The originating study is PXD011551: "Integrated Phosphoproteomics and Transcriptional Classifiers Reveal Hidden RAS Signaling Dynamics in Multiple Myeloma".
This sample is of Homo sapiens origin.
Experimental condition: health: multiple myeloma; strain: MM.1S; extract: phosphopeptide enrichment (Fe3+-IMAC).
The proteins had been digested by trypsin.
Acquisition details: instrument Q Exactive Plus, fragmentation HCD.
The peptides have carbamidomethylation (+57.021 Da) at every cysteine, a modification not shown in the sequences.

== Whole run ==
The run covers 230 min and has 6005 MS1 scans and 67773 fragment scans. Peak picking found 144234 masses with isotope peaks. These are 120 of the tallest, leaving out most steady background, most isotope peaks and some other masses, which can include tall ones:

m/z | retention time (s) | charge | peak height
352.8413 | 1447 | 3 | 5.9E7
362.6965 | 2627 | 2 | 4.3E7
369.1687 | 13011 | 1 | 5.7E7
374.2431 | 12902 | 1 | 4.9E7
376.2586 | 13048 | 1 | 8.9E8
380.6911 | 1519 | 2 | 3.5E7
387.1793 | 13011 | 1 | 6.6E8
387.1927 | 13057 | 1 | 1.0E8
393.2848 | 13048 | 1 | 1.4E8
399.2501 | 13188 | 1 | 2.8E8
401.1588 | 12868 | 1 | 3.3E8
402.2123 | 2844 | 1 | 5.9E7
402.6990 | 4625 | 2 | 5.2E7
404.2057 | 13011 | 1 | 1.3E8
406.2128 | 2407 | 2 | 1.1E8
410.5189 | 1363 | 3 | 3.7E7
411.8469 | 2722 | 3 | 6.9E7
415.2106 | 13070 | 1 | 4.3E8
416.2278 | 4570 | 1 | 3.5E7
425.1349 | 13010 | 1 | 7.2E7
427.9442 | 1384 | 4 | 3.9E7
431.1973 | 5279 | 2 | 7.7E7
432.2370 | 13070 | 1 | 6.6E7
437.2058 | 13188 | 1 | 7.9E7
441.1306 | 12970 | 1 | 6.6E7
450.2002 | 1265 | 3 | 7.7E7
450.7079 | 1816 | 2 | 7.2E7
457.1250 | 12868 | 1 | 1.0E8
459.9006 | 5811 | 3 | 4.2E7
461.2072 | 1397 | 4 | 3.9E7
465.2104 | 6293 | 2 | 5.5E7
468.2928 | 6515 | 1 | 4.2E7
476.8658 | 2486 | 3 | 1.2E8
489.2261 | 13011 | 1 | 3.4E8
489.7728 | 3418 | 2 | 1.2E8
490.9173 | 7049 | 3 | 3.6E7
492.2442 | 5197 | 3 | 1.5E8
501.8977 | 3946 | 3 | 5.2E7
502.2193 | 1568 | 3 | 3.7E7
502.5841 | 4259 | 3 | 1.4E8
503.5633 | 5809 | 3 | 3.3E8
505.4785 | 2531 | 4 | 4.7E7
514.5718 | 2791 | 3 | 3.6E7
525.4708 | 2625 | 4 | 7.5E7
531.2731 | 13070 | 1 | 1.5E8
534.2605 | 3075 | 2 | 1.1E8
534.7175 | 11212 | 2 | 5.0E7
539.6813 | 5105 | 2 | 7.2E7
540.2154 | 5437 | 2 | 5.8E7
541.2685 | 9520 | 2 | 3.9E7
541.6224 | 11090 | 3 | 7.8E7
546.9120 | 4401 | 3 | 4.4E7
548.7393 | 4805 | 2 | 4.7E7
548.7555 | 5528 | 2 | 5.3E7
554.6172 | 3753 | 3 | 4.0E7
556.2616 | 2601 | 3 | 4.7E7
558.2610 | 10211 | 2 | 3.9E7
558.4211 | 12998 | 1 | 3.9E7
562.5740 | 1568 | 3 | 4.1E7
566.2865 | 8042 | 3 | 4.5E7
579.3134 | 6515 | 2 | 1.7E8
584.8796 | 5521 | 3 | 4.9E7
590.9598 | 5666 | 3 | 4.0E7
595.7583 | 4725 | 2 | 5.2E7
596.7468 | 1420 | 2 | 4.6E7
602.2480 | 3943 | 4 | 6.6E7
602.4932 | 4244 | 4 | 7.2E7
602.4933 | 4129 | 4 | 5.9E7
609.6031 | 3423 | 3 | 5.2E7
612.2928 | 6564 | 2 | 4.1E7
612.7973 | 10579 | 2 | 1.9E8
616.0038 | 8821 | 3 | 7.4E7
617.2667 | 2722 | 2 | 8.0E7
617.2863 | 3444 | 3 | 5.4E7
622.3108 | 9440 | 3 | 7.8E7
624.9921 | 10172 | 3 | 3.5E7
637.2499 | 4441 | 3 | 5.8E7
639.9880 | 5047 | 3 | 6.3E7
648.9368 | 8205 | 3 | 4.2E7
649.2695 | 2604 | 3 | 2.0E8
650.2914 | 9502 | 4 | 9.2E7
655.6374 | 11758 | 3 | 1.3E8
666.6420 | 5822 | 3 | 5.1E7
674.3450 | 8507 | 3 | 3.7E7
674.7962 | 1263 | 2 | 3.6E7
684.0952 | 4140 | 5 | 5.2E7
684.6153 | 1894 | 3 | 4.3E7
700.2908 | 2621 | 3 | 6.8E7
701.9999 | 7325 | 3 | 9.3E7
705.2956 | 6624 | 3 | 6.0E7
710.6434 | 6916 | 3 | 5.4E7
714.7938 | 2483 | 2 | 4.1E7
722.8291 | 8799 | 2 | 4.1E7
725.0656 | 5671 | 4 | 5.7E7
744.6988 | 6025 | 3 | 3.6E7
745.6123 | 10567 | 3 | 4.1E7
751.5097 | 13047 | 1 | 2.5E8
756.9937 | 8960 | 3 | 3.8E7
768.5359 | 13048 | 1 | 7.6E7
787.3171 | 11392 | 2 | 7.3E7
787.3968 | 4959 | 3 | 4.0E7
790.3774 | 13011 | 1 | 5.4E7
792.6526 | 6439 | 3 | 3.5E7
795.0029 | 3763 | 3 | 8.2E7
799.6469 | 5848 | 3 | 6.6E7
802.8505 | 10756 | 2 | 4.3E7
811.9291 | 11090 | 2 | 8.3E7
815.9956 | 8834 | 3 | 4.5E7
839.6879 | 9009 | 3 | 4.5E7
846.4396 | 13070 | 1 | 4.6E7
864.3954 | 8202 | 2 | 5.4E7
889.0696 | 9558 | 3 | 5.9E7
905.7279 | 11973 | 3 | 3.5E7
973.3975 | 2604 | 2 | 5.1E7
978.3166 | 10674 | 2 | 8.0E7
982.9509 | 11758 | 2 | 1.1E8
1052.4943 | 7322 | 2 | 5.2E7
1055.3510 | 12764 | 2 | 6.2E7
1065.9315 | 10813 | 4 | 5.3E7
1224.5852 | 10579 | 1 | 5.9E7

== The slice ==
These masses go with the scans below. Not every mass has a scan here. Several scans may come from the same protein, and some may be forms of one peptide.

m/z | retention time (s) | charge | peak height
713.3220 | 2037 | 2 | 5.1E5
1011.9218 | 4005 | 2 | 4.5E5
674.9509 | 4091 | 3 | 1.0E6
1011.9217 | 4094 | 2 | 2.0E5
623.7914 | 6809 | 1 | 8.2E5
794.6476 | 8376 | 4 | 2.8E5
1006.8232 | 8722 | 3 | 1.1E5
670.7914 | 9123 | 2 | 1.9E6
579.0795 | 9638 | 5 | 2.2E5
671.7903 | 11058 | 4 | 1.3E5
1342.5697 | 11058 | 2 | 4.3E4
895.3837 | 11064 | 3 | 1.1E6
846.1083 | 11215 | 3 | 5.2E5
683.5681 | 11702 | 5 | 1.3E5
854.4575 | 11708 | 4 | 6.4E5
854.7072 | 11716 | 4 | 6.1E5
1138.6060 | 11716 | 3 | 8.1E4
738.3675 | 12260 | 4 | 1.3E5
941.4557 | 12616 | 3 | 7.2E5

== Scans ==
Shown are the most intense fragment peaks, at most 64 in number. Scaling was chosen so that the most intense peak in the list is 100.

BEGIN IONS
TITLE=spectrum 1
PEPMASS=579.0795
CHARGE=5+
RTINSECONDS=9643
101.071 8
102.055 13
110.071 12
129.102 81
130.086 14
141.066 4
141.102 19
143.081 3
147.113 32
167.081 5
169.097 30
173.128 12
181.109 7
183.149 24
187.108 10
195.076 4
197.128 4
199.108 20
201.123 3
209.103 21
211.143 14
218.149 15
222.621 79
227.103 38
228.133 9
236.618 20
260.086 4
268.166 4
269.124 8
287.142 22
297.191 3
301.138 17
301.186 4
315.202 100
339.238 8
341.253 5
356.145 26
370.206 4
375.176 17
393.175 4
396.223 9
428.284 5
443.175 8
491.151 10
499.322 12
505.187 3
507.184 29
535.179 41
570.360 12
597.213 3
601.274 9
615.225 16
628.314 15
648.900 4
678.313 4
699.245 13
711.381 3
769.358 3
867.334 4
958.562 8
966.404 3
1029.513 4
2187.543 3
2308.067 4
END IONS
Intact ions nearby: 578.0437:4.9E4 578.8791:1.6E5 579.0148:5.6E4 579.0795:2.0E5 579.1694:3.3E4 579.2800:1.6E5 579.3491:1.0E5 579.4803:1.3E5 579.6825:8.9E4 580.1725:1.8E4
Best match: HAPS[Phospho]PEPAVQGTGVAGVPEESGDAAAIPAK as its M+1 isotope
Assignment confidence: probable
Runners-up: nothing close
From: Uracil-DNA glycosylase (UNG, P13051)
Annotation:
| m/z | ion |
|---|---|
| 147.113 | y1 +K |
| 218.149 | y2 +A |
| 315.202 | y3 +P |
| 428.284 | y4 +I |
| 499.322 | y5 +A |
| 570.360 | y6 +A |
| 1029.513 | y11 |
| 628.314 | y13^2 +PE |
| 209.103 | b2 +HA |
| 699.245 | b6 |
| 867.334 | b8 +PA |
| 966.404 | b9 +V |
| 129.102 | y1-H2O |
| 130.086 | y1-NH3 |
| 201.123 | y2-NH3 |
| 297.191 | y3-H2O |
| 370.206 | y8-NH3^2 |
| 375.176 | b4-H3PO4 |
| 236.618 | b5-H3PO4^2 |
| 601.274 | b6-H3PO4 |
| 301.138 | b6-H3PO4^2 |
| 769.358 | b8-H3PO4 |
| 181.109 | a2 |
| 228.133 | internal GVA |
| 260.086 | internal SGD |
| 268.166 | internal PAV |
| 356.145 | internal PEE |
| 396.223 | internal PAVQ |
| 443.175 | internal PEES |
| 491.151 | internal PS[Phospho]PE |
| 615.225 | internal PEESGD |
| 101.071 | Imm-Q |
| 102.055 | Imm-E |
| 110.071 | Imm-H |

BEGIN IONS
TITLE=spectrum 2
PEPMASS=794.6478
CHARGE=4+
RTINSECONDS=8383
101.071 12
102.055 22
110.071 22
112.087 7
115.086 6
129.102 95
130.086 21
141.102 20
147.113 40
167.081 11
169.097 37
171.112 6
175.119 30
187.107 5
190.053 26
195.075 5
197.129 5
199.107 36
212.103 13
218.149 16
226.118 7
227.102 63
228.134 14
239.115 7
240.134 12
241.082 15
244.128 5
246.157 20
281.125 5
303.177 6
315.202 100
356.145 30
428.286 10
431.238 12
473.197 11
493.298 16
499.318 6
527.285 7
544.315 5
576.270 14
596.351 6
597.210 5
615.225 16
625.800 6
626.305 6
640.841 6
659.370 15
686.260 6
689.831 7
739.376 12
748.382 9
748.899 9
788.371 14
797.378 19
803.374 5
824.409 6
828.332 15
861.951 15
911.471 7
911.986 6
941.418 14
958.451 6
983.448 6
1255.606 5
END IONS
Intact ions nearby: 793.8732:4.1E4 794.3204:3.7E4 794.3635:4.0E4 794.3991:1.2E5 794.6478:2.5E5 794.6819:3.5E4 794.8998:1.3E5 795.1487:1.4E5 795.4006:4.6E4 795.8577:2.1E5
Best match: KRHAPS[Phospho]PEPAVQGTGVAGVPEESGDAAAIPAK as its M+1 isotope
Assignment confidence: probable
Runners-up: nothing close
From: Uracil-DNA glycosylase (UNG, P13051)
Annotation:
| m/z | ion |
|---|---|
| 147.113 | y1 +K |
| 218.149 | y2 +A |
| 315.202 | y3 +P |
| 428.286 | y4 +I |
| 499.318 | y5 +A |
| 1255.606 | y13 |
| 493.298 | b4 |
| 983.448 | b8 |
| 576.270 | b10^2 +PA |
| 625.800 | b11^2 +V |
| 689.831 | b12^2 +Q |
| 797.378 | b15^2 +GTG |
| 129.102 | y1-H2O |
| 130.086 | y1-NH3 |
| 659.370 | b6-H3PO4 |
| 527.285 | b10-H3PO4^2 |
| 640.841 | b12-H3PO4^2 |
| 748.382 | b15-H3PO4^2 |
| 788.371 | b15-H2O^2 |
| 861.951 | b18-H3PO4^2 |
| 228.134 | internal GVA |
| 356.145 | internal PEE |
| 615.225 | internal PEESGD |
| 101.071 | Imm-Q |
| 102.055 | Imm-E |
| 110.071 | Imm-H |
| 112.087 | Imm-R-NH3 |
| 626.305 | b11^2 13C |

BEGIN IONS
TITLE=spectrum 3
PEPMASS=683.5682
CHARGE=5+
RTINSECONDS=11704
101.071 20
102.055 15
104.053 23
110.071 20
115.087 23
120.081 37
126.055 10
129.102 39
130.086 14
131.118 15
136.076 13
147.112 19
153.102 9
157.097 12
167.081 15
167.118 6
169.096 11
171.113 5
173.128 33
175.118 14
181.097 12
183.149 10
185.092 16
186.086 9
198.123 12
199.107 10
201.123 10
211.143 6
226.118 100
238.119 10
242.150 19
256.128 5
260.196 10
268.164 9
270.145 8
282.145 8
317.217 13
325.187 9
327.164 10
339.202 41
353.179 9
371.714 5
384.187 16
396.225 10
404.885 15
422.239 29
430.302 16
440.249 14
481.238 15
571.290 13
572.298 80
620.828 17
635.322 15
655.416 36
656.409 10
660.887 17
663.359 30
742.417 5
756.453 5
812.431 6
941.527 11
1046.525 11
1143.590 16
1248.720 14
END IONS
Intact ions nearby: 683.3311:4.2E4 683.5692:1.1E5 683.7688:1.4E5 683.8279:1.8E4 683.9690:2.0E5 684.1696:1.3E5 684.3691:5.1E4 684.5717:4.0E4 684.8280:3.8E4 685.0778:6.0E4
Best match: LQPQITMIPPSAQPPRTQT[Phospho]PPLGQTPQLGLK
Assignment confidence: uncertain
Runners-up: LQPQITMIPPS[Phospho]AQPPRTQTPPLGQTPQLGLK - outside chance; LQPQITMIPPSAQPPRT[Phospho]QTPPLGQTPQLGLK - outside chance
The doubt is over which residue is modified.
From: Eukaryotic translation initiation factor 4 gamma 2 (EIF4G2, P78344)
Annotation (first sequence):
| m/z | ion |
|---|---|
| 147.112 | y1 +K |
| 260.196 | y2 +L |
| 317.217 | y3 +G |
| 430.302 | y4 +L |
| 655.416 | y6 +PQ |
| 756.453 | y7 +T |
| 941.527 | y9 +GQ |
| 1248.720 | y12 +PPL |
| 242.150 | b2 +LQ |
| 339.202 | b3 +P |
| 812.431 | b7 |
| 129.102 | y1-H2O |
| 130.086 | y1-NH3 |
| 238.119 | internal PSA-H2O |
| 256.128 | internal PSA |
| 268.164 | internal PLG |
| 282.145 | internal PPS |
| 327.164 | internal QTP |
| 353.179 | internal PPSA |
| 384.187 | internal PSAQ |
| 396.225 | internal PLGQ |
| 440.249 | internal PQIT |
| 481.238 | internal PPSAQ |
| 571.290 | internal PQITM |
| 101.071 | Imm-Q |
| 104.053 | Imm-M |

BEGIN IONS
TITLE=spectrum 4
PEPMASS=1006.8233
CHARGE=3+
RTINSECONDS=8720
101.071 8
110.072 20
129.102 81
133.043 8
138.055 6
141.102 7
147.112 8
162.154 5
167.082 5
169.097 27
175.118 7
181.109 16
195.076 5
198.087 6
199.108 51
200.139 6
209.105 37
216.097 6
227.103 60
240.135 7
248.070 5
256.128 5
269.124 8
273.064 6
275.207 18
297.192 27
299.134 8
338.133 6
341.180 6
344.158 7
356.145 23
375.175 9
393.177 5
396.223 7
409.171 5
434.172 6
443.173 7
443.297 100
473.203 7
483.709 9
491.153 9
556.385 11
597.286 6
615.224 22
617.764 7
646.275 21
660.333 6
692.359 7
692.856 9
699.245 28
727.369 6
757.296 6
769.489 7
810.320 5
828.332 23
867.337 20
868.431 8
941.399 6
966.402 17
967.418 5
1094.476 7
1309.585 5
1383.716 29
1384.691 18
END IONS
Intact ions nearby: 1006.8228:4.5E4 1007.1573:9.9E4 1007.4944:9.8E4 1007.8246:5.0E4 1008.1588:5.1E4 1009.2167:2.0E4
Best match: HAPS[Phospho]PEPAVQGTGVAGVPEESGDAAAIPAKK
Assignment confidence: probable
Runners-up: nothing close
From: Uracil-DNA glycosylase (UNG, P13051)
Annotation:
| m/z | ion |
|---|---|
| 147.112 | y1 +K |
| 275.207 | y2 +K |
| 443.297 | y4 +PA |
| 556.385 | y5 +I |
| 769.489 | y8 +AAA |
| 1383.716 | y14 |
| 692.359 | y14^2 |
| 209.105 | b2 +HA |
| 699.245 | b6 |
| 867.337 | b8 +PA |
| 434.172 | b8^2 |
| 966.402 | b9 +V |
| 483.709 | b9^2 |
| 1094.476 | b10 +Q |
| 129.102 | y1-H2O |
| 375.175 | b4-H3PO4 |
| 868.431 | b9-H3PO4 |
| 617.764 | b12-H2O^2 |
| 646.275 | b13-H2O^2 |
| 181.109 | a2 |
| 141.102 | internal AP-CO |
| 169.097 | internal AP |
| 198.087 | internal GTG-H2O |
| 199.108 | internal PE-CO |
| 200.139 | internal AK |
| 216.097 | internal GTG |
| 227.103 | internal PE |
| 297.192 | internal PAK |
| 338.133 | internal PEE-H2O |
| 344.158 | internal QGTG |
| 356.145 | internal PEE |
| 396.223 | internal PAVQ |
| 443.173 | internal PEES |
| 491.153 | internal PS[Phospho]PE |
| 615.224 | internal PEESGD |
| 101.071 | Imm-Q |
| 110.072 | Imm-H |
| 692.856 | y14^2 13C |

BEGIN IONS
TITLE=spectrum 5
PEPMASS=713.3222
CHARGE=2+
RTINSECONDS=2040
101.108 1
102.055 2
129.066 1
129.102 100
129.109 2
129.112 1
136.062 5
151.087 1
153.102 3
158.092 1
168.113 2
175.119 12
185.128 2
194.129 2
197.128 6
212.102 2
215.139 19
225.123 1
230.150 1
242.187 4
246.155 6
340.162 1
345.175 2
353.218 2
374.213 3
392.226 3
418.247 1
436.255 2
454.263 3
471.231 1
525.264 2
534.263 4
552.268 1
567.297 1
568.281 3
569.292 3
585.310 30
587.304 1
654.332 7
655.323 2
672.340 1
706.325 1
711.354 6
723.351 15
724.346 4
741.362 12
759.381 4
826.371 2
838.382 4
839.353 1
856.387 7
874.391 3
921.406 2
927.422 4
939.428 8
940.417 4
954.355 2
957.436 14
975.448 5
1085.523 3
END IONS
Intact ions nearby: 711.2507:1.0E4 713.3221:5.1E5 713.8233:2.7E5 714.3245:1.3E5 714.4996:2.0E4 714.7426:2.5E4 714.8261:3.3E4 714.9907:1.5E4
Best match: ELKTDSS[Phospho]PNQAR
Assignment confidence: uncertain
Runners-up: ELKTDS[Phospho]SPNQAR - uncertain
The doubt is over which residue is modified.
From: Polypyrimidine tract-binding protein 1 (PTBP1, P26599)
Annotation (first sequence):
| m/z | ion |
|---|---|
| 175.119 | y1 +R |
| 246.155 | y2 +A |
| 374.213 | y3 +Q |
| 585.310 | y5 +PN |
| 839.353 | y7 +SS[Phospho] |
| 954.355 | y8 +D |
| 587.304 | b5 |
| 158.092 | y1-NH3 |
| 471.231 | y4-NH3 |
| 568.281 | y5-NH3 |
| 654.332 | y6-H3PO4 |
| 741.362 | y7-H3PO4 |
| 856.387 | y8-H3PO4 |
| 957.436 | y9-H3PO4 |
| 1085.523 | y10-H3PO4 |
| 225.123 | b2-H2O |
| 353.218 | b3-H2O |
| 454.263 | b4-H2O |
| 569.292 | b5-H2O |
| 102.055 | a1 |
| 215.139 | a2 |
| 340.162 | internal PNQ |
| 345.175 | internal KTD |
| 101.108 | Imm-K |
| 129.112 | Imm-R |

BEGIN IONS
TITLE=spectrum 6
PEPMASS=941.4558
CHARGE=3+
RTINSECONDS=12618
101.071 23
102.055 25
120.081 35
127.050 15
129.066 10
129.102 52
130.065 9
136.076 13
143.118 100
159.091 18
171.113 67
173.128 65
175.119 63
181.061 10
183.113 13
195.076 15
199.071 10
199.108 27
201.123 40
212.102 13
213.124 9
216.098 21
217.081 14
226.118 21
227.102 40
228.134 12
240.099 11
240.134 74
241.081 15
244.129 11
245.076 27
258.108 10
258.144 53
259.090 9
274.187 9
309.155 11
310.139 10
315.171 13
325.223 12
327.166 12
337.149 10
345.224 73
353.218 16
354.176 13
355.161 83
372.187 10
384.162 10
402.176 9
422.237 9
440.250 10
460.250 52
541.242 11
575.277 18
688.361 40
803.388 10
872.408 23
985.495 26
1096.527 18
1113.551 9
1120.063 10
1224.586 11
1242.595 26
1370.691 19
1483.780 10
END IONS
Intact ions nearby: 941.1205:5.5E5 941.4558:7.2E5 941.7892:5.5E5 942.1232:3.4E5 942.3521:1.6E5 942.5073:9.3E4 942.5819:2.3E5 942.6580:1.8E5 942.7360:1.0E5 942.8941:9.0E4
Best match: GISLNPEQWSQLKEQIS[Phospho]DIDDAVR as its M+1 isotope
Assignment confidence: secure
Runners-up: nothing close
From: Activated RNA polymerase II transcriptional coactivator p15 (SUB1, P53999)
Annotation:
| m/z | ion |
|---|---|
| 175.119 | y1 +R |
| 274.187 | y2 +V |
| 345.224 | y3 +A |
| 460.250 | y4 +D |
| 575.277 | y5 +D |
| 688.361 | y6 +I |
| 803.388 | y7 +D |
| 171.113 | b2 +GI |
| 258.144 | b3 +S |
| 872.408 | y8-H3PO4 |
| 985.495 | y9-H3PO4 |
| 1113.551 | y10-H3PO4 |
| 1242.595 | y11-H3PO4 |
| 1370.691 | y12-H3PO4 |
| 1483.780 | y13-H3PO4 |
| 240.134 | b3-H2O |
| 353.218 | b4-H2O |
| 143.118 | a2 |
| 173.128 | internal IS-CO |
| 183.113 | internal IS-H2O |
| 199.108 | internal PE-CO |
| 201.123 | internal IS |
| 212.102 | internal NP |
| 216.098 | internal SQ |
| 227.102 | internal PE |
| 228.134 | internal LN |
| 240.099 | internal EQ-H2O |
| 258.108 | internal EQ |
| 337.149 | internal PEQ-H2O |
| 355.161 | internal PEQ |
| 402.176 | internal QWS |
| 541.242 | internal PEQW |
| 101.071 | Imm-Q |
| 102.055 | Imm-E |
| 159.091 | Imm-W |

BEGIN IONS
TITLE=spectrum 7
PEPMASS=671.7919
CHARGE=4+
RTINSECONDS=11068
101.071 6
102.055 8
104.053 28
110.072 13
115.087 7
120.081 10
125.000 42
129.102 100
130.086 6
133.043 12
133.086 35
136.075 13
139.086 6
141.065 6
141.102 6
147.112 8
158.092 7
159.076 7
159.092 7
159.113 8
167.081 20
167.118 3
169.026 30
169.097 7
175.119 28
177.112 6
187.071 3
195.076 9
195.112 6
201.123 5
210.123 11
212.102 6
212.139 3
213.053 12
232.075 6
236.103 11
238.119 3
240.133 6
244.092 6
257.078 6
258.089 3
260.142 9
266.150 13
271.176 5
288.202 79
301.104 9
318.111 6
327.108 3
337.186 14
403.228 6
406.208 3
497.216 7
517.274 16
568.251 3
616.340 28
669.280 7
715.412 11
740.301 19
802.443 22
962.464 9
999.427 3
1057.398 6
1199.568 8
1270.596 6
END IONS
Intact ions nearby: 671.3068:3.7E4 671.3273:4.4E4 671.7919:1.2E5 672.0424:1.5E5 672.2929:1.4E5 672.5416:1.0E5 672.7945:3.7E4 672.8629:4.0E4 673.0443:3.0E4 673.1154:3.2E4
Best match: MKPPAACAGDMADAAS[Phospho]PCSVVNDLR
Assignment confidence: secure
Runners-up: nothing close
From: Thimet oligopeptidase (THOP1, P52888)
Annotation:
| m/z | ion |
|---|---|
| 175.119 | y1 +R |
| 288.202 | y2 +L |
| 403.228 | y3 +D |
| 517.274 | y4 +N |
| 616.340 | y5 +V |
| 715.412 | y6 +V |
| 802.443 | y7 +S |
| 962.464 | y8 +C |
| 260.142 | b2 +MK |
| 999.427 | b10 |
| 158.092 | y1-NH3 |
| 271.176 | y2-NH3 |
| 1199.568 | y11-H3PO4 |
| 240.133 | internal PAA |
| 244.092 | internal AGD |
| 266.150 | internal PPA |
| 318.111 | internal DMA |
| 337.186 | internal PPAA |
| 497.216 | internal PPAAC |
| 568.251 | internal PPAACA |
| 104.053 | Imm-M |
| 133.043 | Imm-C(cam) |

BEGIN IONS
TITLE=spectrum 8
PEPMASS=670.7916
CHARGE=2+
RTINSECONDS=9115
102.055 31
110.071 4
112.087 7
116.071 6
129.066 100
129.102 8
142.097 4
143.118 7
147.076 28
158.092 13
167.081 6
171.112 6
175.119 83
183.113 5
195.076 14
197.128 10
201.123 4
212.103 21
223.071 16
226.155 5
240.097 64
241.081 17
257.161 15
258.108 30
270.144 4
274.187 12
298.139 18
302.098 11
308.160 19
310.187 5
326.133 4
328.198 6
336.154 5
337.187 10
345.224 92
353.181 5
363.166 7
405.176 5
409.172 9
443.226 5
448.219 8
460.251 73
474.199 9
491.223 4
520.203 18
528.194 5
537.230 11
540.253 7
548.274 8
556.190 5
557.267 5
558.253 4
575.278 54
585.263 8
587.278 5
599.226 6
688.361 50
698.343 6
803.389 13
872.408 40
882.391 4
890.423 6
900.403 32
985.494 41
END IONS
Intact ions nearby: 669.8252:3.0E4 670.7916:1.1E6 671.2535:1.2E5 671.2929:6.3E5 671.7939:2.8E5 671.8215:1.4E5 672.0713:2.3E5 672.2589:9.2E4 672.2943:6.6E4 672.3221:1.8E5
Best match: EQIS[Phospho]DIDDAVR
Assignment confidence: secure
Runners-up: nothing close
From: Activated RNA polymerase II transcriptional coactivator p15 (SUB1, P53999)
Annotation:
| m/z | ion |
|---|---|
| 175.119 | y1 +R |
| 274.187 | y2 +V |
| 345.224 | y3 +A |
| 460.251 | y4 +D |
| 575.278 | y5 +D |
| 688.361 | y6 +I |
| 803.389 | y7 +D |
| 258.108 | b2 +EQ |
| 158.092 | y1-NH3 |
| 257.161 | y2-NH3 |
| 328.198 | y3-NH3 |
| 443.226 | y4-NH3 |
| 557.267 | y5-H2O |
| 558.253 | y5-NH3 |
| 872.408 | y8-H3PO4 |
| 985.494 | y9-H3PO4 |
| 240.097 | b2-H2O |
| 241.081 | b2-NH3 |
| 353.181 | b3-H2O |
| 102.055 | a1 |
| 143.118 | internal AV-CO |
| 171.112 | internal AV |
| 302.098 | internal DDA |
| 112.087 | Imm-R-NH3 |

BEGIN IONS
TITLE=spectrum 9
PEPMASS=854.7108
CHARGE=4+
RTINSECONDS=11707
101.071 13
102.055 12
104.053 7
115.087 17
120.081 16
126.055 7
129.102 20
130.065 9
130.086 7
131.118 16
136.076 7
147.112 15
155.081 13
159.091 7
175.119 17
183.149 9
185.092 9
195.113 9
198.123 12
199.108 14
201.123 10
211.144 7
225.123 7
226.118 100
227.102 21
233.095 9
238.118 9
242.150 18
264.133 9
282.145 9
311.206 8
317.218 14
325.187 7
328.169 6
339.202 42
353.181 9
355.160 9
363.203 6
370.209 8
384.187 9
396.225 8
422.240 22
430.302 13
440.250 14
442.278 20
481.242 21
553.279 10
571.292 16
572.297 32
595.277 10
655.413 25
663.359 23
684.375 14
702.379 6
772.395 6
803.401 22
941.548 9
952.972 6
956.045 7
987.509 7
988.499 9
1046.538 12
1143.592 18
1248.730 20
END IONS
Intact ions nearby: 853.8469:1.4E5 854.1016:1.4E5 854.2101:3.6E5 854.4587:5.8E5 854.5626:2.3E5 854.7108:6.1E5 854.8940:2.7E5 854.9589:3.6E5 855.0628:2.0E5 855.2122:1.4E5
Best match: LQPQITMIPPSAQPPRTQT[Phospho]PPLGQTPQLGLK as its M+2 isotope
Assignment confidence: favoured
Runners-up: LQPQITMIPPSAQPPRT[Phospho]QTPPLGQTPQLGLK as its M+2 isotope - outside chance
The doubt is over which residue is modified.
From: Eukaryotic translation initiation factor 4 gamma 2 (EIF4G2, P78344), if the peptide is right
Annotation (first sequence):
| m/z | ion |
|---|---|
| 147.112 | y1 +K |
| 317.218 | y3 +GL |
| 430.302 | y4 +L |
| 655.413 | y6 +PQ |
| 941.548 | y9 +GQT |
| 1248.730 | y12 +PPL |
| 242.150 | b2 +LQ |
| 339.202 | b3 +P |
| 129.102 | y1-H2O |
| 130.086 | y1-NH3 |
| 956.045 | y18-H3PO4^2 |
| 225.123 | b2-NH3 |
| 311.206 | a3 |
| 264.133 | internal PPS-H2O |
| 282.145 | internal PPS |
| 353.181 | internal PPSA |
| 384.187 | internal PSAQ |
| 396.225 | internal PLGQ |
| 440.250 | internal PQIT |
| 481.242 | internal PPSAQ |
| 571.292 | internal PQITM |
| 684.375 | internal PQITMI |
| 101.071 | Imm-Q |
| 104.053 | Imm-M |
| 572.297 | internal PQITM 13C |

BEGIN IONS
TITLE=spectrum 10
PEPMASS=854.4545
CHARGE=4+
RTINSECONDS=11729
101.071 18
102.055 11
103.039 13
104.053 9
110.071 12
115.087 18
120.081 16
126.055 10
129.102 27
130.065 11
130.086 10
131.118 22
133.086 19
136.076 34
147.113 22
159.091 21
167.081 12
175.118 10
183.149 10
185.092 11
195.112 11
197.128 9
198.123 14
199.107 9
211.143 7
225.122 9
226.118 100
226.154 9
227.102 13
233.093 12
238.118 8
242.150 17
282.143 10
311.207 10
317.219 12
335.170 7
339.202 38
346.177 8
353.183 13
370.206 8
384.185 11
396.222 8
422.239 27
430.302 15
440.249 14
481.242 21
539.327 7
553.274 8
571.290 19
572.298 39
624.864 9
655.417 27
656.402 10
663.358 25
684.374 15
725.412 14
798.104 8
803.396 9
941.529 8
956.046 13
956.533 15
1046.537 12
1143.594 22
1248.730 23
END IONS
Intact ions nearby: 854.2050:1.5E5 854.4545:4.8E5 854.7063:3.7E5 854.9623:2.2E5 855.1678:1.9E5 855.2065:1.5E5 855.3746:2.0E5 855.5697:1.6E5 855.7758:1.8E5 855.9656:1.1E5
Best match: LQPQITMIPPSAQPPRTQT[Phospho]PPLGQTPQLGLK as its M+1 isotope
Assignment confidence: favoured
Runners-up: LQPQITMIPPSAQPPRT[Phospho]QTPPLGQTPQLGLK as its M+1 isotope - outside chance
The doubt is over which residue is modified.
From: Eukaryotic translation initiation factor 4 gamma 2 (EIF4G2, P78344), if the peptide is right
Annotation (first sequence):
| m/z | ion |
|---|---|
| 147.113 | y1 +K |
| 317.219 | y3 +GL |
| 430.302 | y4 +L |
| 655.417 | y6 +PQ |
| 941.529 | y9 +GQT |
| 1248.730 | y12 +PPL |
| 624.864 | y12^2 |
| 242.150 | b2 +LQ |
| 339.202 | b3 +P |
| 129.102 | y1-H2O |
| 130.086 | y1-NH3 |
| 956.046 | y18-H3PO4^2 |
| 225.122 | b2-NH3 |
| 311.207 | a3 |
| 282.143 | internal PPS |
| 346.177 | internal ITM |
| 353.183 | internal PPSA |
| 384.185 | internal PSAQ |
| 396.222 | internal PLGQ |
| 440.249 | internal PQIT |
| 481.242 | internal PPSAQ |
| 571.290 | internal PQITM |
| 684.374 | internal PQITMI |
| 101.071 | Imm-Q |
| 104.053 | Imm-M |
| 572.298 | internal PQITM 13C |

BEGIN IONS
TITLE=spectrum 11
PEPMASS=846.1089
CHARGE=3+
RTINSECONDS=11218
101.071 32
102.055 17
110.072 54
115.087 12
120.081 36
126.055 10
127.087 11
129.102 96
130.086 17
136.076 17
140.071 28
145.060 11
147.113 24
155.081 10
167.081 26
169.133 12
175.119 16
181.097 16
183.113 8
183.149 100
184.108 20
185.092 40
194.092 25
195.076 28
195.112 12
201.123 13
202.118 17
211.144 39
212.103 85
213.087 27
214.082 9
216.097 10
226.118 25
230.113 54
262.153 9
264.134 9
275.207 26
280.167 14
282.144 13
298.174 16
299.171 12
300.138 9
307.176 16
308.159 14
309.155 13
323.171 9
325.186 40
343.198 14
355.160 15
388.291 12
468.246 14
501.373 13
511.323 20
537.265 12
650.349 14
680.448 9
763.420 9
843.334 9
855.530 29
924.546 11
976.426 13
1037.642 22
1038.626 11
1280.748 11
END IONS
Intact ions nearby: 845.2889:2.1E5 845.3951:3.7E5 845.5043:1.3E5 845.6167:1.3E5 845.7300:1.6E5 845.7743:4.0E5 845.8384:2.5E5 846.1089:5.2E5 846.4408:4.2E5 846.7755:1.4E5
Best match: QTLPISGSQTGSSGVIS[Phospho]PQELLKK as its M+1 isotope
Assignment confidence: probable
Runners-up: nothing close
From: mRNA-decapping enzyme 1B (DCP1B, Q8IZD4)
Annotation:
| m/z | ion |
|---|---|
| 147.113 | y1 +K |
| 275.207 | y2 +K |
| 388.291 | y3 +L |
| 501.373 | y4 +L |
| 855.530 | y7 +PQE |
| 230.113 | b2 +QT |
| 343.198 | b3 +L |
| 129.102 | y1-H2O |
| 130.086 | y1-NH3 |
| 924.546 | y8-H3PO4 |
| 1037.642 | y9-H3PO4 |
| 1280.748 | y12-H3PO4 |
| 212.103 | b2-H2O |
| 213.087 | b2-NH3 |
| 325.186 | b3-H2O |
| 101.071 | a1 |
| 202.118 | a2 |
| 280.167 | internal PIS-H2O |
| 298.174 | internal PIS |
| 355.160 | internal PQE |
| 468.246 | internal PQEL |
| 102.055 | Imm-E |

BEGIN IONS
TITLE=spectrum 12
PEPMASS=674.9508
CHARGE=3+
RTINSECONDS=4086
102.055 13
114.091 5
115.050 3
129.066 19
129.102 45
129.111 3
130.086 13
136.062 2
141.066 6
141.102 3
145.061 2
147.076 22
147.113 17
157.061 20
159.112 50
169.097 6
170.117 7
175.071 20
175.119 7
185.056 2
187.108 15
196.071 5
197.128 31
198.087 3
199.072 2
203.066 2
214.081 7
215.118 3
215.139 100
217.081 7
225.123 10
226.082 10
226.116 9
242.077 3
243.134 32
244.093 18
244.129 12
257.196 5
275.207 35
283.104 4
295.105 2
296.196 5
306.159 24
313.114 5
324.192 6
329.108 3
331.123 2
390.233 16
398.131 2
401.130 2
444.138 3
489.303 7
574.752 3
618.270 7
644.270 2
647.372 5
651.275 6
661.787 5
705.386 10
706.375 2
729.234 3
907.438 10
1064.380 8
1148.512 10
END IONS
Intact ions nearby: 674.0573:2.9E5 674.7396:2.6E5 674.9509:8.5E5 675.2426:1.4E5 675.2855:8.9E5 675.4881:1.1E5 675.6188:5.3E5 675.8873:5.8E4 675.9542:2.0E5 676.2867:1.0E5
Best match: ELVSSSSSGS[Phospho]DSDSEVDKK
Assignment confidence: probable
Runners-up: ELVSSSSS[Phospho]GSDSDSEVDKK - outside chance
The doubt is over which residue is modified.
From: Activated RNA polymerase II transcriptional coactivator p15 (SUB1, P53999)
Annotation (first sequence):
| m/z | ion |
|---|---|
| 147.113 | y1 +K |
| 275.207 | y2 +K |
| 390.233 | y3 +D |
| 489.303 | y4 +V |
| 705.386 | y6 +SE |
| 907.438 | y8 +SD |
| 243.134 | b2 +EL |
| 129.102 | y1-H2O |
| 130.086 | y1-NH3 |
| 257.196 | y2-H2O |
| 187.108 | y3-NH3^2 |
| 1148.512 | y11-H3PO4 |
| 574.752 | y11-H3PO4^2 |
| 618.270 | y12-H3PO4^2 |
| 661.787 | y13-H3PO4^2 |
| 225.123 | b2-H2O |
| 324.192 | b3-H2O |
| 102.055 | a1 |
| 215.139 | a2 |
| 145.061 | internal SG |
| 147.076 | internal SS-CO |
| 157.061 | internal SS-H2O |
| 175.071 | internal SS |
| 185.056 | internal DS-H2O |
| 199.072 | internal SE-H2O |
| 203.066 | internal DS |
| 217.081 | internal SE |
| 244.129 | internal DK |

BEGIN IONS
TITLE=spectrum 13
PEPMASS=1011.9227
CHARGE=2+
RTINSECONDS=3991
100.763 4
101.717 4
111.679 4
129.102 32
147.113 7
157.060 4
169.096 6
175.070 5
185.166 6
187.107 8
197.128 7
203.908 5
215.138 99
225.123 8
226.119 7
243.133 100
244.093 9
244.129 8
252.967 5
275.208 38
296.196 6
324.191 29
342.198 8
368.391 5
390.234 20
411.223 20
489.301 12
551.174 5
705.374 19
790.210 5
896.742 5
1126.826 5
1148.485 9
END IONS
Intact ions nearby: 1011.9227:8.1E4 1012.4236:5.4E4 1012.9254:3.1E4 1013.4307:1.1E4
Best match: ELVSSSSSGSDS[Phospho]DSEVDKK
Assignment confidence: outside chance
Runners-up: ELVSSSSSGS[Phospho]DSDSEVDKK - outside chance; ELVSSSSS[Phospho]GSDSDSEVDKK - outside chance; ELVSSSS[Phospho]SGSDSDSEVDKK - outside chance
The doubt is over which residue is modified.
From: Activated RNA polymerase II transcriptional coactivator p15 (SUB1, P53999), if the peptide is right
Annotation (first sequence):
| m/z | ion |
|---|---|
| 147.113 | y1 +K |
| 275.208 | y2 +K |
| 390.234 | y3 +D |
| 489.301 | y4 +V |
| 705.374 | y6 +SE |
| 243.133 | b2 +EL |
| 342.198 | b3 +V |
| 129.102 | y1-H2O |
| 225.123 | b2-H2O |
| 324.191 | b3-H2O |
| 411.223 | b4-H2O |
| 215.138 | a2 |
| 157.060 | internal SS-H2O |
| 169.096 | internal VS-H2O |
| 175.070 | internal SS |
| 187.107 | internal VS |
| 244.129 | internal DK |

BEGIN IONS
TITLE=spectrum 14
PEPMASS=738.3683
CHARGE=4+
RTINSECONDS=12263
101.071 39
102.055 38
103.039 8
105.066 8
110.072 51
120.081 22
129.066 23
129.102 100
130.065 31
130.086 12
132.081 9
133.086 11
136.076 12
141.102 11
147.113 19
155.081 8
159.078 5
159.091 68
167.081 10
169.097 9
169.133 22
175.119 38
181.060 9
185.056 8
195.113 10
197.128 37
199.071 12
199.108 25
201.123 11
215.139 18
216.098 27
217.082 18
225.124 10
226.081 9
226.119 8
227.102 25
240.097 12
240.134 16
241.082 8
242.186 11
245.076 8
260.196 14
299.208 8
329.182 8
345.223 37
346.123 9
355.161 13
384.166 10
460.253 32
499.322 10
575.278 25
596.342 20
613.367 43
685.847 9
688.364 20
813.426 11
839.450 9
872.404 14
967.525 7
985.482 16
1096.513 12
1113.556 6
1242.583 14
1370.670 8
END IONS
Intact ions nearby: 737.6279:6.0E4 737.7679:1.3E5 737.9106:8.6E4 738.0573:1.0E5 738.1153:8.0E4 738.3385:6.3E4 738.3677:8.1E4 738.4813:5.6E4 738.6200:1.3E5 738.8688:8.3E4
Best match: KGISLNPEQWSQLKEQIS[Phospho]DIDDAVR as its M+1 isotope
Assignment confidence: secure
Runners-up: nothing close
From: Activated RNA polymerase II transcriptional coactivator p15 (SUB1, P53999)
Annotation:
| m/z | ion |
|---|---|
| 175.119 | y1 +R |
| 345.223 | y3 +AV |
| 460.253 | y4 +D |
| 575.278 | y5 +D |
| 688.364 | y6 +I |
| 299.208 | b3 +KGI |
| 499.322 | b5 +SL |
| 613.367 | b6 +N |
| 839.450 | b8 +PE |
| 967.525 | b9 +Q |
| 872.404 | y8-H3PO4 |
| 985.482 | y9-H3PO4 |
| 1113.556 | y10-H3PO4 |
| 1242.583 | y11-H3PO4 |
| 1370.670 | y12-H3PO4 |
| 685.847 | y12-H3PO4^2 |
| 169.097 | b2-NH3 |
| 141.102 | b3-H2O^2 |
| 596.342 | b6-NH3 |
| 329.182 | internal SQL |
| 355.161 | internal PEQ |
| 101.071 | Imm-Q |
| 102.055 | Imm-E |
| 159.091 | Imm-W |

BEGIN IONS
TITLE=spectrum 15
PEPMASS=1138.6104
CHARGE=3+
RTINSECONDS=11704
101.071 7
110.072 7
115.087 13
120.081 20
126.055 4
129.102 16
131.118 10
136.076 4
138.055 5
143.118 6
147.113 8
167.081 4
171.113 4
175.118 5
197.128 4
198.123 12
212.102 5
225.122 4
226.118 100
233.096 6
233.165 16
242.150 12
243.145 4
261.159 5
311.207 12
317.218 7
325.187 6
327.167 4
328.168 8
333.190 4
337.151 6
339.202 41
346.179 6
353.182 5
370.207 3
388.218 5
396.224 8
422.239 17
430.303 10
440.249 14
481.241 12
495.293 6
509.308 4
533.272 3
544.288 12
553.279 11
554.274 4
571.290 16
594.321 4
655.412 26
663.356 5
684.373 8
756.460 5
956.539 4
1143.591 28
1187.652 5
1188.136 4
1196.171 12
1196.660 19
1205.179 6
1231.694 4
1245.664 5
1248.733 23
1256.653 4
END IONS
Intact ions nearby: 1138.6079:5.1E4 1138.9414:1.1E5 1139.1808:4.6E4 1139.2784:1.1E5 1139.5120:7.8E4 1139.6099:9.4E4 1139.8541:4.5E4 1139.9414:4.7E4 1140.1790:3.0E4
Best match: LQPQITMIPPSAQPPRTQT[Phospho]PPLGQTPQLGLK
Assignment confidence: favoured
Runners-up: LQPQITMIPPSAQPPRT[Phospho]QTPPLGQTPQLGLK - outside chance
The doubt is over which residue is modified.
From: Eukaryotic translation initiation factor 4 gamma 2 (EIF4G2, P78344), if the peptide is right
Annotation (first sequence):
| m/z | ion |
|---|---|
| 147.113 | y1 +K |
| 317.218 | y3 +GL |
| 430.303 | y4 +L |
| 655.412 | y6 +PQ |
| 756.460 | y7 +T |
| 1248.733 | y12 |
| 242.150 | b2 +LQ |
| 339.202 | b3 +P |
| 129.102 | y1-H2O |
| 1231.694 | y12-NH3 |
| 225.122 | b2-NH3 |
| 311.207 | a3 |
| 327.167 | internal QTP |
| 328.168 | internal ITM-H2O |
| 346.179 | internal ITM |
| 353.182 | internal PPSA |
| 396.224 | internal PLGQ |
| 440.249 | internal PQIT |
| 481.241 | internal PPSAQ |
| 509.308 | internal PQLGL |
| 571.290 | internal PQITM |
| 594.321 | internal PPLGQT |
| 684.373 | internal PQITMI |
| 101.071 | Imm-Q |

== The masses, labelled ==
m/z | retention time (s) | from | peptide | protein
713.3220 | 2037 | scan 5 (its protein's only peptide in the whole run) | ELKTDSS[Phospho]PNQAR (site uncertain) | PTBP1 (rests on one peptide)
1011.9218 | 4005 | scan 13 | ELVSSSSSGSDS[Phospho]DSEVDKK (only a guess) | SUB1, if the peptide is right
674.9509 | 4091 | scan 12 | ELVSSSSSGS[Phospho]DSDSEVDKK (site uncertain) | SUB1
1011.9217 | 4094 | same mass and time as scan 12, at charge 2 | ELVSSSSSGS[Phospho]DSDSEVDKK (site uncertain) | SUB1
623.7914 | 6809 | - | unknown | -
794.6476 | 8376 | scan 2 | KRHAPS[Phospho]PEPAVQGTGVAGVPEESGDAAAIPAK as its M+1 isotope | UNG
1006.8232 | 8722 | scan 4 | HAPS[Phospho]PEPAVQGTGVAGVPEESGDAAAIPAKK | UNG
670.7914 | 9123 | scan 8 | EQIS[Phospho]DIDDAVR | SUB1
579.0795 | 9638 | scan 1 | HAPS[Phospho]PEPAVQGTGVAGVPEESGDAAAIPAK as its M+1 isotope | UNG
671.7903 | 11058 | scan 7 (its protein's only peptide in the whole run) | MKPPAACAGDMADAAS[Phospho]PCSVVNDLR | THOP1 (rests on one peptide)
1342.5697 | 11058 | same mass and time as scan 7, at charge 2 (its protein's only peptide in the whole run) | MKPPAACAGDMADAAS[Phospho]PCSVVNDLR | THOP1 (rests on one peptide)
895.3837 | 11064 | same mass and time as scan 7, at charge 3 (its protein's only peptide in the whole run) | MKPPAACAGDMADAAS[Phospho]PCSVVNDLR | THOP1 (rests on one peptide)
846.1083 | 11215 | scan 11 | QTLPISGSQTGSSGVIS[Phospho]PQELLKK as its M+1 isotope | DCP1B
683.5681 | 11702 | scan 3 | LQPQITMIPPSAQPPRTQT[Phospho]PPLGQTPQLGLK (site uncertain) | EIF4G2
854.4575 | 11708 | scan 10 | LQPQITMIPPSAQPPRTQT[Phospho]PPLGQTPQLGLK as its M+1 isotope (uncertain) | EIF4G2, if the peptide is right
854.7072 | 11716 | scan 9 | LQPQITMIPPSAQPPRTQT[Phospho]PPLGQTPQLGLK as its M+2 isotope (uncertain) | EIF4G2, if the peptide is right
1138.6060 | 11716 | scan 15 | LQPQITMIPPSAQPPRTQT[Phospho]PPLGQTPQLGLK (uncertain) | EIF4G2, if the peptide is right
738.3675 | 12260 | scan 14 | KGISLNPEQWSQLKEQIS[Phospho]DIDDAVR as its M+1 isotope | SUB1
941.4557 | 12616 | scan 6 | GISLNPEQWSQLKEQIS[Phospho]DIDDAVR as its M+1 isotope | SUB1

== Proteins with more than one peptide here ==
- Scans 1, 2 and 4: 3 peptides of Uracil-DNA glycosylase (UNG, P13051). These scans cover residues 18-50 of its 313 residues.
- Scans 6, 8, 12 and 14: 4 peptides of Activated RNA polymerase II transcriptional coactivator p15 (SUB1, P53999). These scans cover residues 6-24 and 101-125 of its 127 residues. Scan 13 may belong here too.